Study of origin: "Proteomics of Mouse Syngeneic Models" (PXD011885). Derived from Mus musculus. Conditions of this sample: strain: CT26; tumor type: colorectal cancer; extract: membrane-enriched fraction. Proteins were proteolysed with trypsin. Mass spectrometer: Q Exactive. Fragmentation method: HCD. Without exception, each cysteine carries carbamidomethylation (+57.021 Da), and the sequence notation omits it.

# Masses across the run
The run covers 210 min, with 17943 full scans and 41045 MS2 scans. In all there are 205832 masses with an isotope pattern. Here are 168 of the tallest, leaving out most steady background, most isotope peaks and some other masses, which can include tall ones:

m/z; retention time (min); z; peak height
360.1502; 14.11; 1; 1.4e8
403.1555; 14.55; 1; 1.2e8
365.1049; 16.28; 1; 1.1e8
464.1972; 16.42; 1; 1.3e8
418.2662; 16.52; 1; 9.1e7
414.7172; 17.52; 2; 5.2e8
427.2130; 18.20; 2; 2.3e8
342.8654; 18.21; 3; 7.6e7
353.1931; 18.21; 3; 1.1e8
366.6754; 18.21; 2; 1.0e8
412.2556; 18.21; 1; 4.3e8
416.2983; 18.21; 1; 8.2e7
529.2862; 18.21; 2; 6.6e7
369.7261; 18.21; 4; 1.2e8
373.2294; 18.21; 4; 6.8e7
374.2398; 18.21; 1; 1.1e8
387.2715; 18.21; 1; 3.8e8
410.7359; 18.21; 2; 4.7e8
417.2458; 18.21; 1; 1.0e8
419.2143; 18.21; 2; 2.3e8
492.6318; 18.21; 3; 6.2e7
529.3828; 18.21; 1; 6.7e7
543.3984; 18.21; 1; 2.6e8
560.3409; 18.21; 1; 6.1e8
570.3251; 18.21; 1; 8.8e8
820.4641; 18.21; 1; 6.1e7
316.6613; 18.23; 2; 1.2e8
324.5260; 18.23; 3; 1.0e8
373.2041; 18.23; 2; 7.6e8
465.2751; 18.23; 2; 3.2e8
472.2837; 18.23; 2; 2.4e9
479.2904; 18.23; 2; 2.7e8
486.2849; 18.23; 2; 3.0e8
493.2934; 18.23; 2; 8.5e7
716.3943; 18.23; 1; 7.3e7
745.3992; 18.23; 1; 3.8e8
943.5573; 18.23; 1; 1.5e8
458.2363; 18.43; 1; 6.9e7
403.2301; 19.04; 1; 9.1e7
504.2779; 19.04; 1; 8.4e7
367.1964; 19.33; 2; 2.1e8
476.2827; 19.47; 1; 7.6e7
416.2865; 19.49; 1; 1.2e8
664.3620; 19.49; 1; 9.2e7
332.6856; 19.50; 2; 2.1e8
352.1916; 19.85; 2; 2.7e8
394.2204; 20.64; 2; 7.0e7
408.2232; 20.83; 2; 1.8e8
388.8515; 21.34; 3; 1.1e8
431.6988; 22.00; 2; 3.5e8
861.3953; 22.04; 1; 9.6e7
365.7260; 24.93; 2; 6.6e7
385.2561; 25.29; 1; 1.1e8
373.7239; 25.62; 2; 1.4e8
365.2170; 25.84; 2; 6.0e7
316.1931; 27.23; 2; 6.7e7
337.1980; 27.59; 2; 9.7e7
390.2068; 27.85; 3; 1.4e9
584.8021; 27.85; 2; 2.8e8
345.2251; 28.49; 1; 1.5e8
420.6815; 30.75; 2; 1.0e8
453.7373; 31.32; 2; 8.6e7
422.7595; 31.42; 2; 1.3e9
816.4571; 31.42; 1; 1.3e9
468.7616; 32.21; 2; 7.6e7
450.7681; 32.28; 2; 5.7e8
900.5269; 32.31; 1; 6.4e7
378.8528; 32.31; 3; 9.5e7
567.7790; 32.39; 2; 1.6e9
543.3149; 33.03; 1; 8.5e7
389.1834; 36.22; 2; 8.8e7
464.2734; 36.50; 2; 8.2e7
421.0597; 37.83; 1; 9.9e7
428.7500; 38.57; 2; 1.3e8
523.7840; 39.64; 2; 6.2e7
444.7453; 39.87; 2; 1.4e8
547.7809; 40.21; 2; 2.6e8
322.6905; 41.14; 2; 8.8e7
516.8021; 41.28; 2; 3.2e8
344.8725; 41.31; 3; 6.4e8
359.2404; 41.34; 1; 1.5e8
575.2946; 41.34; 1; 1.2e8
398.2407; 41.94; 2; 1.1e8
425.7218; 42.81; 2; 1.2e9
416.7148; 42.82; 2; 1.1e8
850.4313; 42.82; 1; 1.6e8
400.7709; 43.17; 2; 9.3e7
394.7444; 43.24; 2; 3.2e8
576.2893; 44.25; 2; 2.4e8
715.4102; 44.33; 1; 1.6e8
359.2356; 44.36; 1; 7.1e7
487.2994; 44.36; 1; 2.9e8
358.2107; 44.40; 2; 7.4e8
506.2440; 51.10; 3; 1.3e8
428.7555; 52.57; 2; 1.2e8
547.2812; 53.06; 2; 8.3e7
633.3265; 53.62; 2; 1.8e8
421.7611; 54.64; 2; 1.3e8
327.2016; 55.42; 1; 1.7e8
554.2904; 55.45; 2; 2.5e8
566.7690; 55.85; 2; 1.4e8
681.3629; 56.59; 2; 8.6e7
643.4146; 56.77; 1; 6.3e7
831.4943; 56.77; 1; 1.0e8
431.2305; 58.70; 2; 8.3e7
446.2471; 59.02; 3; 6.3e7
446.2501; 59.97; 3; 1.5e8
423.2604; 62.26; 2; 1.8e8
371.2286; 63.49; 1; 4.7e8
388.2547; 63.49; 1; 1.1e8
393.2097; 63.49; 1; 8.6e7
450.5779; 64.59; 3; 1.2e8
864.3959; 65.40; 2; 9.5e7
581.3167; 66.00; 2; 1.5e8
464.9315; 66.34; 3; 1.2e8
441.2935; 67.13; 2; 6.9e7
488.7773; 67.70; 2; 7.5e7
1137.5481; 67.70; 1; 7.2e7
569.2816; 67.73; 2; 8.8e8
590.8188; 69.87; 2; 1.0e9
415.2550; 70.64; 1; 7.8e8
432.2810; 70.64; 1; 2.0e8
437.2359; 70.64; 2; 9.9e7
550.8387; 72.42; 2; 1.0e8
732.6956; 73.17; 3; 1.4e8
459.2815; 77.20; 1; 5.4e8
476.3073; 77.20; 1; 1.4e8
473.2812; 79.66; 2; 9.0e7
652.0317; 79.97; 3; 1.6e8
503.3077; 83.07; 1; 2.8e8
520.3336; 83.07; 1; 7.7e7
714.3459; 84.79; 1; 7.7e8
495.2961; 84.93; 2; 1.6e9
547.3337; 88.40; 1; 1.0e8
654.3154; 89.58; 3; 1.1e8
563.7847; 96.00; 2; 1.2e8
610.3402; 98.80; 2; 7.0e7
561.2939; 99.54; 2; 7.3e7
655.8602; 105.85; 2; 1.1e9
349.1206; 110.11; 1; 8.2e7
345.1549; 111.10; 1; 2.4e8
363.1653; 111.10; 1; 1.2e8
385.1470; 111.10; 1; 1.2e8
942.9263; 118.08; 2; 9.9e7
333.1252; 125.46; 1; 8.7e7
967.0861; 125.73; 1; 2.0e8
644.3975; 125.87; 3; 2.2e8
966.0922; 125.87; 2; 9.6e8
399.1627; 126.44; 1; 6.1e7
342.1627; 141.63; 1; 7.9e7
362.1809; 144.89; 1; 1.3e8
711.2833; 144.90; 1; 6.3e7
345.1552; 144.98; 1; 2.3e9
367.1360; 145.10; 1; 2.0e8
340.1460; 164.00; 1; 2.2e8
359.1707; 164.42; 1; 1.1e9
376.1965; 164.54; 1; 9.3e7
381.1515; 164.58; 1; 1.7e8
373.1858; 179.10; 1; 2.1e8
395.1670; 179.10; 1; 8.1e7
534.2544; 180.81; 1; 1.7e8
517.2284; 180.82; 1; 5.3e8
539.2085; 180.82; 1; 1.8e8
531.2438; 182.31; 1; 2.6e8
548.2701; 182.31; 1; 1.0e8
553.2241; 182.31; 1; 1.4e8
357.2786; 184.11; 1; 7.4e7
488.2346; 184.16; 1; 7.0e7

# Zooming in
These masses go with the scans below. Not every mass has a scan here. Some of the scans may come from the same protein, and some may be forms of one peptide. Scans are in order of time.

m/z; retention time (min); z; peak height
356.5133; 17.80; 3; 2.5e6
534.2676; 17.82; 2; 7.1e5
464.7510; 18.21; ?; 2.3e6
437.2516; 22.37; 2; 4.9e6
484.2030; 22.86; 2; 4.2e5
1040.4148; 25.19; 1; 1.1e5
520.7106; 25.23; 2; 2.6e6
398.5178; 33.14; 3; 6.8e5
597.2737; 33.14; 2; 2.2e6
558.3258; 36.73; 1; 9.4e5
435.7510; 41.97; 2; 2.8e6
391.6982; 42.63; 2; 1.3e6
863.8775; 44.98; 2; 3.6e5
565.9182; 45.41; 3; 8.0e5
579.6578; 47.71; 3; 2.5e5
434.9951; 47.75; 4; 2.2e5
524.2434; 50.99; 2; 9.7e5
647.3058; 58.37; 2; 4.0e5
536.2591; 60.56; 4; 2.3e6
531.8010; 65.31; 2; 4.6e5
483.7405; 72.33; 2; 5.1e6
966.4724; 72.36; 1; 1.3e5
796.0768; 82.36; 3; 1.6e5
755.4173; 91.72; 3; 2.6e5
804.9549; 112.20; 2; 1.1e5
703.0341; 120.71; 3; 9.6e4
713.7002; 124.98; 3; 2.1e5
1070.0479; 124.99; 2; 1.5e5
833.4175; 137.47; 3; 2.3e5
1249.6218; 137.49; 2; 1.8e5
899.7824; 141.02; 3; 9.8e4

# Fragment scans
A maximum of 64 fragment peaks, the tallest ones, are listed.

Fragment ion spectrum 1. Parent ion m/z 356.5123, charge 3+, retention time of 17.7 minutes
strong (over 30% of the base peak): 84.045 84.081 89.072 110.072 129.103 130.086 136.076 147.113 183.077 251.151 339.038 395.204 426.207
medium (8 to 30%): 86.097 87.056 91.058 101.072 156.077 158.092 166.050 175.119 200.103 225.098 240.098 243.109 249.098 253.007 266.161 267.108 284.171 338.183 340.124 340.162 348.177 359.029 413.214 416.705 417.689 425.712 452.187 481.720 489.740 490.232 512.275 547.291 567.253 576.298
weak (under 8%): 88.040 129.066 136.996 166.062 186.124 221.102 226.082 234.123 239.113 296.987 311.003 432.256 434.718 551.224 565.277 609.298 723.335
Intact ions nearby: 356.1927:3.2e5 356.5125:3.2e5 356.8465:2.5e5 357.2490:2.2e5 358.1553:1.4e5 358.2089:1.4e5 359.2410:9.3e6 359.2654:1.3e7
Matches:
1. AQQNNVEHK (confidence 99%)
From: Small ribosomal subunit protein eS7 (Rps7, P62082)
Peak assignments:
- Imm-E-H2O, 84.05
- Imm-K-NH3, 84.08
- Imm-N, 87.06
- Imm-Q, 101.07
- Imm-H, 110.07
- y1-H2O, 129.10
- y1-NH3, 130.09
- y1, 147.11
- b2-NH3, 183.08
- b2, 200.10
- y2-H2O, 266.16
- y2, 284.17
- y3-H2O, 395.20
- y3, 413.21
- y7-H2O 2+, 425.71
- y7-NH3 2+, 426.21
- y7 2+, 434.72
- y8-H2O 2+, 489.74
- y8-NH3 2+, 490.23
- y5-NH3, 609.30
- y6-NH3, 723.34

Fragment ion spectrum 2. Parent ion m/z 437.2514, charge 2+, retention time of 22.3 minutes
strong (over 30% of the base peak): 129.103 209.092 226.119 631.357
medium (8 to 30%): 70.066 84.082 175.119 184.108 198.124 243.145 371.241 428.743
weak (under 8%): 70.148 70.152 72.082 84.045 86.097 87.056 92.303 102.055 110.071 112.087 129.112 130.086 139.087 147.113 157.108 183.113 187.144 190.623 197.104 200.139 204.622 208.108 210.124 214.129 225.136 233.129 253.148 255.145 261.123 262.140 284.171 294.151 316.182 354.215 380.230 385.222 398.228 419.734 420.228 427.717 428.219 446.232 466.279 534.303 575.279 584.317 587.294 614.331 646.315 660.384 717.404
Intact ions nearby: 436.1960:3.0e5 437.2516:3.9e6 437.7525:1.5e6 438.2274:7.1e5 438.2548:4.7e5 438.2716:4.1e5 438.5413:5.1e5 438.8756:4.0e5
Matches:
1. NKPYPVR (confidence 95%)
From: Protein ERGIC-53 (Lman1, Q9D0F3)
Peak assignments:
- Imm-P, 70.07
- Imm-V, 72.08
- Imm-K-NH3, 84.08
- a1, 87.06
- Imm-R-NH3, 112.09
- Imm-R, 129.11
- y1-H2O, 157.11
- y1, 175.12
- b2-H2O, 225.14
- b2-NH3, 226.12
- int. PY-CO, 233.13
- b2, 243.15
- int. PY, 261.12
- y5 2+, 316.18
- y3-NH3, 354.22
- y3, 371.24
- y6 2+, 380.23
- y4, 534.30
- y5-NH3, 614.33
- y5, 631.36

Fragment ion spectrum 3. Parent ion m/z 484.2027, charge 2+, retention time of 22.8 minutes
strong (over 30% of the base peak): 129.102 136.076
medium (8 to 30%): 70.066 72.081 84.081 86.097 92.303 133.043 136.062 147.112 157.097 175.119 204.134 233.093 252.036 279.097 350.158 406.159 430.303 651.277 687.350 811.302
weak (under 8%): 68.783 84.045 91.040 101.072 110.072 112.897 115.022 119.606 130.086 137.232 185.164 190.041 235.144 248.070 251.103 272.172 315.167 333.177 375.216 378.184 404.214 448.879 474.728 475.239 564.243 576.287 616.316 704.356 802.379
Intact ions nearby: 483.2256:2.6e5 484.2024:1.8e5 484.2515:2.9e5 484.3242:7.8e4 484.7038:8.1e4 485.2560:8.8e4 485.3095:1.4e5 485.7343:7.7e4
Matches:
1. GVCSCAEGK (confidence 99%)
From: DNA (cytosine-5)-methyltransferase 1 (Dnmt1, P13864)
Peak assignments:
- Imm-V, 72.08
- Imm-E-H2O, 84.05
- Imm-K-NH3, 84.08
- a2, 129.10
- y1-NH3, 130.09
- Imm-C(cam), 133.04
- y1, 147.11
- b2, 157.10
- y2, 204.13
- int. CS, 248.07
- y3-H2O, 315.17
- y3, 333.18
- y4, 404.21
- y7 2+, 406.16
- y5, 564.24
- y6, 651.28
- y7, 811.30

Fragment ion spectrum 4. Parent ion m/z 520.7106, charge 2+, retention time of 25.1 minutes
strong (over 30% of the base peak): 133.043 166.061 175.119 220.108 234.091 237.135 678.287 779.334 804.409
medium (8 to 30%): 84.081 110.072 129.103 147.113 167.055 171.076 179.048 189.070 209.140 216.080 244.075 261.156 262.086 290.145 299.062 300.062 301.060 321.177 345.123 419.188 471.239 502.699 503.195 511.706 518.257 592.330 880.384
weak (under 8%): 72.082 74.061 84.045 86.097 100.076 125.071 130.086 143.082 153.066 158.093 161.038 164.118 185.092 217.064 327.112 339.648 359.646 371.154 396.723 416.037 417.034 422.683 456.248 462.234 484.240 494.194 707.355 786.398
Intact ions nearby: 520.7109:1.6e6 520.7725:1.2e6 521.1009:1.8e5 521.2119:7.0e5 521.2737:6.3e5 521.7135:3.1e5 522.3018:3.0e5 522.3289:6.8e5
Matches:
1. CTTCVEDR (confidence 99%)
From: Claudin-6 (Cldn6, Q9Z262)
Peak assignments:
- Imm-V, 72.08
- Imm-T, 74.06
- Imm-E-H2O, 84.05
- a1, 133.04
- y1-NH3, 158.09
- y1, 175.12
- a2, 234.09
- b2-H2O, 244.08
- b2, 262.09
- y2, 290.15
- y5 2+, 339.65
- b3-H2O, 345.12
- y3, 419.19
- p-H2O 2+, 511.71
- y4, 518.26
- y5, 678.29
- y6, 779.33
- y7, 880.38

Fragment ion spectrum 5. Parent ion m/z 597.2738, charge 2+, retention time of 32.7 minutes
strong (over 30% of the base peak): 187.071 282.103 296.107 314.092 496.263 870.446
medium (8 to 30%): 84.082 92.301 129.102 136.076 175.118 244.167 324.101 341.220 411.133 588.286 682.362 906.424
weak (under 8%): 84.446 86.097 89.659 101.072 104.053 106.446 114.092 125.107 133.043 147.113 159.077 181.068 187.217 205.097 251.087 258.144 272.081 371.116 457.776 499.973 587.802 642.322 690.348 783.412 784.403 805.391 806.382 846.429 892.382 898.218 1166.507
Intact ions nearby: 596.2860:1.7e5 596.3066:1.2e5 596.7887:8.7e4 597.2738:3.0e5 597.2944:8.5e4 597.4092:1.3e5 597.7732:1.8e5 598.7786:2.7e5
Matches:
1. CYSTSVPHSR (confidence 99%)
From: Claudin-6 (Cldn6, Q9Z262)
Peak assignments:
- a1, 133.04
- Imm-Y, 136.08
- y1, 175.12
- a2, 296.11
- b2, 324.10
- b3, 411.13
- y4, 496.26
- y6, 682.36
- y7, 783.41
- y8, 870.45

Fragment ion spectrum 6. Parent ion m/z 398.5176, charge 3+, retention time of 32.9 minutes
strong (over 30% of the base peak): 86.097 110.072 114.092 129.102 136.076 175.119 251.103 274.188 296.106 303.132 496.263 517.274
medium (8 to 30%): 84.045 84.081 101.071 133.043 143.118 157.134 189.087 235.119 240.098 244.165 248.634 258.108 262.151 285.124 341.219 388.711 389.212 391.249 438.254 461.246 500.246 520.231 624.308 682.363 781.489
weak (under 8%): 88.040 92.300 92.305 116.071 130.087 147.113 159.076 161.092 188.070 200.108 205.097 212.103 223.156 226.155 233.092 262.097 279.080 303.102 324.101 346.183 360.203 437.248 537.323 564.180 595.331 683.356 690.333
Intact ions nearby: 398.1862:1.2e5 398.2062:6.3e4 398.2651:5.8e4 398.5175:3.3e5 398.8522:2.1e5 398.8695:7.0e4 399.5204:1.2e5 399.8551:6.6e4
Same neutral mass as scan 5, in a different charge state and at about the same time. The peaks in common include scan 5's b2, y1, y4 and y6.
Matches:
1. CYSTSVPHSR (confidence 99%)
From: Claudin-6 (Cldn6, Q9Z262)
Peak assignments:
- Imm-H, 110.07
- a1, 133.04
- Imm-Y, 136.08
- y1, 175.12
- y3 2+, 200.11
- y4 2+, 248.63
- y2, 262.15
- a2, 296.11
- b2, 324.10
- y4, 496.26
- y5, 595.33
- y6, 682.36

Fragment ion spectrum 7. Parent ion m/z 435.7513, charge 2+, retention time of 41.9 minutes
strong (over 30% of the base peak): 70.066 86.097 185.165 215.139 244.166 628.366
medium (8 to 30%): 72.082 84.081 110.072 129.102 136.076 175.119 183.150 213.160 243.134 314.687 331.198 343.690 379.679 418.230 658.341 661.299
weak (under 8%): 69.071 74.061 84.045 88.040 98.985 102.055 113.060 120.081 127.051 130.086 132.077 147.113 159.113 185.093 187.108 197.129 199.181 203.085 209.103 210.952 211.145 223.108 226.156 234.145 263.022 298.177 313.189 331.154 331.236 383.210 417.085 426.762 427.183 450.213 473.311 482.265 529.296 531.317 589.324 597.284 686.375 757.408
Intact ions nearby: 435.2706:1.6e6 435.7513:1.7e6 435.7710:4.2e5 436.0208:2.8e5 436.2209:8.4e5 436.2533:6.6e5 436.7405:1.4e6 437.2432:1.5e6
Matches:
1. IEPLSPSK (confidence 99%)
From: FXYD domain-containing ion transport regulator 5 (Fxyd5, P97808)
Peak assignments:
- Imm-P, 70.07
- Imm-E-H2O, 84.05
- Imm-K-NH3, 84.08
- Imm-L/I, 86.10
- Imm-E, 102.06
- y1-H2O, 129.10
- y1-NH3, 130.09
- y1, 147.11
- int. PL-CO, 183.15
- int. SP, 185.09
- int. PL, 211.15
- a2, 215.14
- y2, 234.15
- b2, 243.13
- int. PLS, 298.18
- y3-H2O, 313.19
- y6 2+, 314.69
- y3, 331.20
- y4, 418.23
- y5, 531.32
- y6, 628.37
- y7, 757.41

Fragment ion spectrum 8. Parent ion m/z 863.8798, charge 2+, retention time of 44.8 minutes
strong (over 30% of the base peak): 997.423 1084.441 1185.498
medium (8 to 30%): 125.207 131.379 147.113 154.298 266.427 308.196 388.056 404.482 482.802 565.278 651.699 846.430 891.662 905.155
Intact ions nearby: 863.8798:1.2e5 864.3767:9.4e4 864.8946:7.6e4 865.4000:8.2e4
Matches:
1. LDNAQTSGMEDTSETK (confidence 90%)
From: Remodeling and spacing factor 1 (Rsf1, E9PWW9)
Peak assignments:
- y1, 147.11
- y5, 565.28
- y9, 997.42
- y10, 1084.44
- y11, 1185.50

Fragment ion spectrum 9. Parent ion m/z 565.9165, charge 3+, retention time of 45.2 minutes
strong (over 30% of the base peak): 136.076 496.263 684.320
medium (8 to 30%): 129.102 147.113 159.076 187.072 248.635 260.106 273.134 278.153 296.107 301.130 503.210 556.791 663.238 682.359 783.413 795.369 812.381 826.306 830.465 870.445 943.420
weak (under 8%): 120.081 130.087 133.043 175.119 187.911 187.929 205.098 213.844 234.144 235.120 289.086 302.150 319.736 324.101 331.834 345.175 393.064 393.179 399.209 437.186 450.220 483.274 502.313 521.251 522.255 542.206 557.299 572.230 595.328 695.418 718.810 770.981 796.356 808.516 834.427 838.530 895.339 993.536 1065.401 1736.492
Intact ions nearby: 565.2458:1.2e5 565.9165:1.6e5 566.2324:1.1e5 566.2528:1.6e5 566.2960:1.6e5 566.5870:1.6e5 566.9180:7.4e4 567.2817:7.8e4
Against scan 5, this peptide measures about 502.19 Da heavier. Shared peaks include scan 5's y1, y4, y6, y7 and y8. Shifted by that mass: scan 5's b2 to 826.31 (b6 here).
Matches:
1. HYMACYSTSVPHSR (confidence 99%)
From: Claudin-6 (Cldn6, Q9Z262)
Peak assignments:
- Imm-C(cam), 133.04
- Imm-Y, 136.08
- y1, 175.12
- int. PH, 235.12
- y4 2+, 248.64
- a2, 273.13
- int. CY-CO, 296.11
- b2, 301.13
- int. CY, 324.10
- y3, 399.21
- y4, 496.26
- b4, 503.21
- b9-H2O 2+, 542.21
- y5, 595.33
- b5, 663.24
- y6, 682.36
- y7, 783.41
- b6, 826.31
- y8, 870.45

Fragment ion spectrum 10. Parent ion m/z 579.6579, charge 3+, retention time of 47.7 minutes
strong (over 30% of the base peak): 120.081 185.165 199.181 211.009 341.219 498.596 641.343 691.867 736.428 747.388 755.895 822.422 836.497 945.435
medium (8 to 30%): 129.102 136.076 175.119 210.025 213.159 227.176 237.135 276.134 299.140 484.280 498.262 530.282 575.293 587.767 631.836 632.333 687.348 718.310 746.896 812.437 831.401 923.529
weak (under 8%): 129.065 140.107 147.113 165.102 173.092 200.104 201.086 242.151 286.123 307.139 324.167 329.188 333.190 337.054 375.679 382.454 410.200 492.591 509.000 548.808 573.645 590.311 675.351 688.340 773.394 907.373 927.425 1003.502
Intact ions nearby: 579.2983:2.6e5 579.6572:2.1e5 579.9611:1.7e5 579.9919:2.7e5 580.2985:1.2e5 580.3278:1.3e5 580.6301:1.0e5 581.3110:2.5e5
Matches:
1. LLQTGQEKPRPGAWR (confidence 99%)
From: Large ribosomal subunit protein uL29m (Mrpl47, Q8K2Y7)
Peak assignments:
- y1, 175.12
- a2, 199.18
- b2, 227.18
- y8 2+, 484.28
- y9 2+, 548.81
- p-H2O 3+, 573.65
- y11-H2O 2+, 632.33
- y11 2+, 641.34
- y12 2+, 691.87
- y13-H2O 2+, 746.90
- y13-NH3 2+, 747.39
- y13 2+, 755.90
- y14 2+, 812.44

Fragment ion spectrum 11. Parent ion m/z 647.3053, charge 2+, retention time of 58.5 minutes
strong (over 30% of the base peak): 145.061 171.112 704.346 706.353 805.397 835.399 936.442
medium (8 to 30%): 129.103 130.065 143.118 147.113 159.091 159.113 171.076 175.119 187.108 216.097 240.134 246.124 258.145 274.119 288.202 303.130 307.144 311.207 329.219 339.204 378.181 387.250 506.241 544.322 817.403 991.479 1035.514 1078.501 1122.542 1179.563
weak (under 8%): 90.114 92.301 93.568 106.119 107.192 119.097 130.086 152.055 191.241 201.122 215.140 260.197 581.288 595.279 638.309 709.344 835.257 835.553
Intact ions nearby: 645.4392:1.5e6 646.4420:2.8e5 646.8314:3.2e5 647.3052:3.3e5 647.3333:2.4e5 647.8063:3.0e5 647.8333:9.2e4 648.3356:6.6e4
Matches:
1. SGASWTCQQLR (confidence 99%)
From: Large ribosomal subunit protein uL29m (Mrpl47, Q8K2Y7)
Peak assignments:
- b2, 145.06
- Imm-W, 159.09
- y1, 175.12
- b3, 216.10
- y2, 288.20
- b4, 303.13
- y4, 544.32
- y10-NH3 2+, 595.28
- y5, 704.35
- y6, 805.40
- y7, 991.48
- y8, 1078.50

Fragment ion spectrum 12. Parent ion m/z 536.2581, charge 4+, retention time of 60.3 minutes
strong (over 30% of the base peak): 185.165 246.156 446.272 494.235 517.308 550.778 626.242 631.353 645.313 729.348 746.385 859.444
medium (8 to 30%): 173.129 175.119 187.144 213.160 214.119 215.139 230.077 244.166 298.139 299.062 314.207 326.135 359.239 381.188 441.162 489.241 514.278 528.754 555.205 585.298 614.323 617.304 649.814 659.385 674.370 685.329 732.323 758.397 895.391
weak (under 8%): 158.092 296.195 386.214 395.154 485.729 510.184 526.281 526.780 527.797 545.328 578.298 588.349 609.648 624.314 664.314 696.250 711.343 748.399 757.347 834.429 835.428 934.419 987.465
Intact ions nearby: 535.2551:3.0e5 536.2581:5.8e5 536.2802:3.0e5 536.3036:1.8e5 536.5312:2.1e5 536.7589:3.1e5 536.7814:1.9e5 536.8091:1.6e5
Matches:
1. RPEHSGPPELFYDQNEAR (confidence 99%)
From: 18S rRNA (guanine-N(7))-methyltransferase (Bud23, Q9CY21)
Peak assignments:
- y1-NH3, 158.09
- y1, 175.12
- y2, 246.16
- b7 2+, 381.19
- b9-NH3 2+, 485.73
- y4, 489.24
- b9 2+, 494.24
- b10 2+, 550.78
- y5, 617.30
- b11 2+, 624.31
- b6, 664.31
- y6, 732.32
- y7, 895.39
- b9, 987.47

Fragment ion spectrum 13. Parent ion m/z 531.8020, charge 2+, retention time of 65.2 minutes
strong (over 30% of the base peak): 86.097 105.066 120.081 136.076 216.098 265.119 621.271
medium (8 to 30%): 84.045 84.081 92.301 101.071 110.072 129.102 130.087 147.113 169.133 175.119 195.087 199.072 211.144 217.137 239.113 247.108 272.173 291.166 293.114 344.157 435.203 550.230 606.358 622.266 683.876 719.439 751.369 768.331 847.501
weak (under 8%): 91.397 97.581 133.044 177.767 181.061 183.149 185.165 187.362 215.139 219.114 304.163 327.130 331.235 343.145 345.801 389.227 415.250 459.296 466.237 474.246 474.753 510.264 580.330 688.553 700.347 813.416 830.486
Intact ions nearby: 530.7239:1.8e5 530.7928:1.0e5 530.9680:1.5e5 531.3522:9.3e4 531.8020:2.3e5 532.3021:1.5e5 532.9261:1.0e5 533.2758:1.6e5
Matches:
1. SQQIFQAIK (confidence 99%)
From: MICOS complex subunit Mic27 (Apool, Q78IK4)
Peak assignments:
- Imm-Q-NH3, 84.05
- Imm-K-NH3, 84.08
- Imm-L/I, 86.10
- Imm-Q, 101.07
- Imm-F, 120.08
- y1-H2O, 129.10
- y1-NH3, 130.09
- y1, 147.11
- b2-NH3, 199.07
- b2, 216.10
- b3-NH3, 327.13
- y3, 331.24
- b3, 344.16
- y4, 459.30
- y5, 606.36
- y6, 719.44
- y7-NH3, 830.49
- y7, 847.50

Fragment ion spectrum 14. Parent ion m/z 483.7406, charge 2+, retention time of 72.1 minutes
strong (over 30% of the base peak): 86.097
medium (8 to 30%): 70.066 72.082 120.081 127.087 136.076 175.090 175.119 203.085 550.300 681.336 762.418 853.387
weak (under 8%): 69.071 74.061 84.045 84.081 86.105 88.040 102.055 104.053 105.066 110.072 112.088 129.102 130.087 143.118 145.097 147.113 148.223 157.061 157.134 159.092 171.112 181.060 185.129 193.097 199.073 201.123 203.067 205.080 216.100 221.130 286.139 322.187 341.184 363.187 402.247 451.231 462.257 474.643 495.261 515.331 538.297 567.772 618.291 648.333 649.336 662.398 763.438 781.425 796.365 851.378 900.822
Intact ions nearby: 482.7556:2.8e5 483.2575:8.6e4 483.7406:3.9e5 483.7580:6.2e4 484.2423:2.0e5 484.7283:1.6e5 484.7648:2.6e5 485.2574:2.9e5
Matches:
1. IGDMVEFR (confidence 99%)
From: NADH-cytochrome b5 reductase 1 (Cyb5r1, Q9DB73)
Peak assignments:
- Imm-V, 72.08
- Imm-E-H2O, 84.05
- Imm-L/I, 86.10
- Imm-D, 88.04
- Imm-E, 102.06
- Imm-M, 104.05
- Imm-R-NH3, 112.09
- Imm-F, 120.08
- a2, 143.12
- b2, 171.11
- y1, 175.12
- b3, 286.14
- y2, 322.19
- y3, 451.23
- y4, 550.30
- y5, 681.34
- y6, 796.37
- y7, 853.39

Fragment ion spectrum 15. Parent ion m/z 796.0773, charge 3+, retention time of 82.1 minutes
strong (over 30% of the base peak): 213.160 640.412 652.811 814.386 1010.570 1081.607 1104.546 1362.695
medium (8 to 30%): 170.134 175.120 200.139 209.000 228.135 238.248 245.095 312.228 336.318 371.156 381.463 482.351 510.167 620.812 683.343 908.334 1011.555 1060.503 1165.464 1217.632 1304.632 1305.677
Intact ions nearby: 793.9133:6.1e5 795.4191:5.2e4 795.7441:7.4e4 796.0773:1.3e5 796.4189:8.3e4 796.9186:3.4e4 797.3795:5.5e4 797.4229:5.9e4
Matches: no reliable match

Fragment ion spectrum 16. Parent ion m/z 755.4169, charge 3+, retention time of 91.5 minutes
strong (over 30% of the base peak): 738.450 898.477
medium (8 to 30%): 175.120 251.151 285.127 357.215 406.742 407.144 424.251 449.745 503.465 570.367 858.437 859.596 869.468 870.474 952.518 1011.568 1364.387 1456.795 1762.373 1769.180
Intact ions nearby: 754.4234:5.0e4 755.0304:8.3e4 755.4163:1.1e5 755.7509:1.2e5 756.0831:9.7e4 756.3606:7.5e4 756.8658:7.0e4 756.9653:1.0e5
Matches:
1. SEKPVSIQPSSILCPAPVLNK (confidence 90%)
From: Anthrax toxin receptor 2 (Antxr2, Q6DFX2)
Peak assignments:
- y3-NH3, 357.22
- y8 2+, 449.75
- y5, 570.37
- y7, 738.45
- b8, 869.47
- y8, 898.48
- y9, 1011.57

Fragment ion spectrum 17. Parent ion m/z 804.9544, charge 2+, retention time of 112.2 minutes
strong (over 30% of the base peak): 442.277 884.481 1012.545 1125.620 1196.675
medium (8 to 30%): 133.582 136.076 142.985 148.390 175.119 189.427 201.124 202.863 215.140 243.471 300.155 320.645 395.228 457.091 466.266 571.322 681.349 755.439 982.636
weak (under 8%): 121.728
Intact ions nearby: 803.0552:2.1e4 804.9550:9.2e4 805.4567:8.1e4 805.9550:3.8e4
Matches:
1. ELGLALQEALEPAVR (confidence 99%)
From: Exosome complex component MTR3 (Exosc6, Q8BTW3)
Peak assignments:
- y1, 175.12
- a2, 215.14
- b3, 300.16
- b4-H2O, 395.23
- y4, 442.28
- b5-H2O, 466.27
- y5, 571.32
- y7, 755.44
- y8, 884.48
- y9, 1012.55
- y10, 1125.62
- y11, 1196.68

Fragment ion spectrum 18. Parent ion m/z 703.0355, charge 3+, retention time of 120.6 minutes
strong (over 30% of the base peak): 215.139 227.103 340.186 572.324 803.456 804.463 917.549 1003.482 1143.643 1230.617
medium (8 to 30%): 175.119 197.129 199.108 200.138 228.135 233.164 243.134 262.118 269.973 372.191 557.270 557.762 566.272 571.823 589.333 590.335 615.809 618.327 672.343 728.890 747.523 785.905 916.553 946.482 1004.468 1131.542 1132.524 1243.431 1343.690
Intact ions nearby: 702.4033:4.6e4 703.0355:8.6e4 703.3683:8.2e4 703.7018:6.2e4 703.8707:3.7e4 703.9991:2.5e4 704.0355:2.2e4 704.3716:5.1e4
Matches:
1. EIFFNILVQGAEEANKER (confidence 90%)
From: Protein OS-9 (Os9, Q8K2C7)
Peak assignments:
- y1, 175.12
- a2, 215.14
- b2, 243.13
- b3-H2O, 372.19
- y10-H2O 2+, 557.27
- y10-NH3 2+, 557.76
- y10 2+, 566.27
- y11 2+, 615.81
- y12 2+, 672.34
- y13 2+, 728.89
- y14 2+, 785.91
- y9, 1003.48
- y10, 1131.54
- y11, 1230.62
- y12, 1343.69

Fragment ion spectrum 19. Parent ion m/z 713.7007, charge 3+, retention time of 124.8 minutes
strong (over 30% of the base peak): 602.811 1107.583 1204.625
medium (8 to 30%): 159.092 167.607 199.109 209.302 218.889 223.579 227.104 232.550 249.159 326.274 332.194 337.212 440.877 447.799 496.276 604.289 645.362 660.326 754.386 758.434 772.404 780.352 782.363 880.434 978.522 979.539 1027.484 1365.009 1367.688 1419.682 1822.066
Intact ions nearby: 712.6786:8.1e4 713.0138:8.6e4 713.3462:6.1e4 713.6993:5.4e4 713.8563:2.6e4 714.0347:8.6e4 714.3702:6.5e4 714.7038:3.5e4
Matches:
1. QLGLTMQYPEGYLEALANK (confidence 90%)
From: E3 ubiquitin-protein ligase UHRF1 (Uhrf1, Q8VDF2)
Peak assignments:
- int. PE-CO, 199.11
- int. PE, 227.10
- y3, 332.19
- b5-NH3, 496.28
- y11 2+, 602.81
- y6, 645.36
- b7-H2O, 754.39
- y7, 758.43
- b7, 772.40
- y9, 978.52
- y10, 1107.58
- y11, 1204.63
- y12, 1367.69

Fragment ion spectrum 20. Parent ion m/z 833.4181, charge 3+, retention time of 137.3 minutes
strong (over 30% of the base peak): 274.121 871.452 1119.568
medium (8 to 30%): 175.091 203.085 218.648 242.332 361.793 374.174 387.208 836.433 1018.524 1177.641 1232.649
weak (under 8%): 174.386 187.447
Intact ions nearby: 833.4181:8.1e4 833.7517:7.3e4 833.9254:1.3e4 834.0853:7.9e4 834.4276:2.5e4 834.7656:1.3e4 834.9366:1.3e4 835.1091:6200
Matches:
1. AMALPSSGEGLAFFTFPNIDSPTK (confidence 90%)
From: Heme oxygenase 1 (Hmox1, P14901)
Peak assignments:
- a2, 175.09
- b2, 203.09
- b3, 274.12
- b4, 387.21
- y8, 871.45
- y9, 1018.52
- y10, 1119.57

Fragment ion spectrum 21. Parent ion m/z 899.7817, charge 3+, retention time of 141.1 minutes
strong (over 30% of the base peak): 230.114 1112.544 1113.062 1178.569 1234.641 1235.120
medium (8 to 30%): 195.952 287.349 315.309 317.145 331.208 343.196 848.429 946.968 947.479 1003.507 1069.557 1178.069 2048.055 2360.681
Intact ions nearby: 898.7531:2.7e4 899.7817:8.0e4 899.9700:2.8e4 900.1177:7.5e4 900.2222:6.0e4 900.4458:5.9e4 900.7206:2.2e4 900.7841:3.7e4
Matches:
1. TQLMSMLMMNLESRPVIFEDVGR (confidence 90%)
From: Mitochondrial-processing peptidase subunit alpha (Pmpca, Q9DC61)
Peak assignments:
- b2, 230.11
- y3, 331.21
- b3, 343.20
- y16 2+, 946.97
- y17 2+, 1003.51
- y19 2+, 1112.54
- y20 2+, 1178.07
- y20 2+ isotope, 1178.57

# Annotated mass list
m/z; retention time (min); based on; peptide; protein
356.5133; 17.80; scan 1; AQQNNVEHK; Rps7
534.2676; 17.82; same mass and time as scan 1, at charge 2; AQQNNVEHK; Rps7
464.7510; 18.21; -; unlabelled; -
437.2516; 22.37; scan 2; NKPYPVR; Lman1
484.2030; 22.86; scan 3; GVCSCAEGK; Dnmt1
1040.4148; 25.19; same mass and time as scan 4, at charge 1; CTTCVEDR; Cldn6
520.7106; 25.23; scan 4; CTTCVEDR; Cldn6
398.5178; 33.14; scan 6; CYSTSVPHSR; Cldn6
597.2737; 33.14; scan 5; CYSTSVPHSR; Cldn6
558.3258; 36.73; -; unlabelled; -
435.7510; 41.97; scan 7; IEPLSPSK; Fxyd5
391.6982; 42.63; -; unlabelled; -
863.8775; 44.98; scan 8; LDNAQTSGMEDTSETK; Rsf1
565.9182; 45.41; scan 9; HYMACYSTSVPHSR; Cldn6
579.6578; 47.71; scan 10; LLQTGQEKPRPGAWR; Mrpl47
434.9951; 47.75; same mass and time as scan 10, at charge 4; LLQTGQEKPRPGAWR; Mrpl47
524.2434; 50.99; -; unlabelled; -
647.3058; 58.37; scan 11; SGASWTCQQLR; Mrpl47
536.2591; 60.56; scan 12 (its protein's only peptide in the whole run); RPEHSGPPELFYDQNEAR; Bud23 (rests on one peptide)
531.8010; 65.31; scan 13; SQQIFQAIK; Apool
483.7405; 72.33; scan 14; IGDMVEFR; Cyb5r1
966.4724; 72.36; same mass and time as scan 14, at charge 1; IGDMVEFR; Cyb5r1
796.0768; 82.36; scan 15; unlabelled; -
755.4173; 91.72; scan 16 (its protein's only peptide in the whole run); SEKPVSIQPSSILCPAPVLNK; Antxr2 (rests on one peptide)
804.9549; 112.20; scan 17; ELGLALQEALEPAVR; Exosc6
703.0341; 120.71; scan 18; EIFFNILVQGAEEANKER; Os9
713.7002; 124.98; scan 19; QLGLTMQYPEGYLEALANK; Uhrf1
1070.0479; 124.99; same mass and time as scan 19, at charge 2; QLGLTMQYPEGYLEALANK; Uhrf1
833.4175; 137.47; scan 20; AMALPSSGEGLAFFTFPNIDSPTK; Hmox1
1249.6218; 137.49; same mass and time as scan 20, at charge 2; AMALPSSGEGLAFFTFPNIDSPTK; Hmox1
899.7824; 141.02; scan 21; TQLMSMLMMNLESRPVIFEDVGR; Pmpca

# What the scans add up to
- Scans 4, 5, 6 and 9: 3 peptides of Claudin-6 (Cldn6, Q9Z262). These scans cover residues 104-111 and 195-208 of its 219 residues.
- Scans 10 and 11: 2 peptides of Large ribosomal subunit protein uL29m (Mrpl47, Q8K2Y7). These scans cover residues 83-93 and 157-171 of its 252 residues.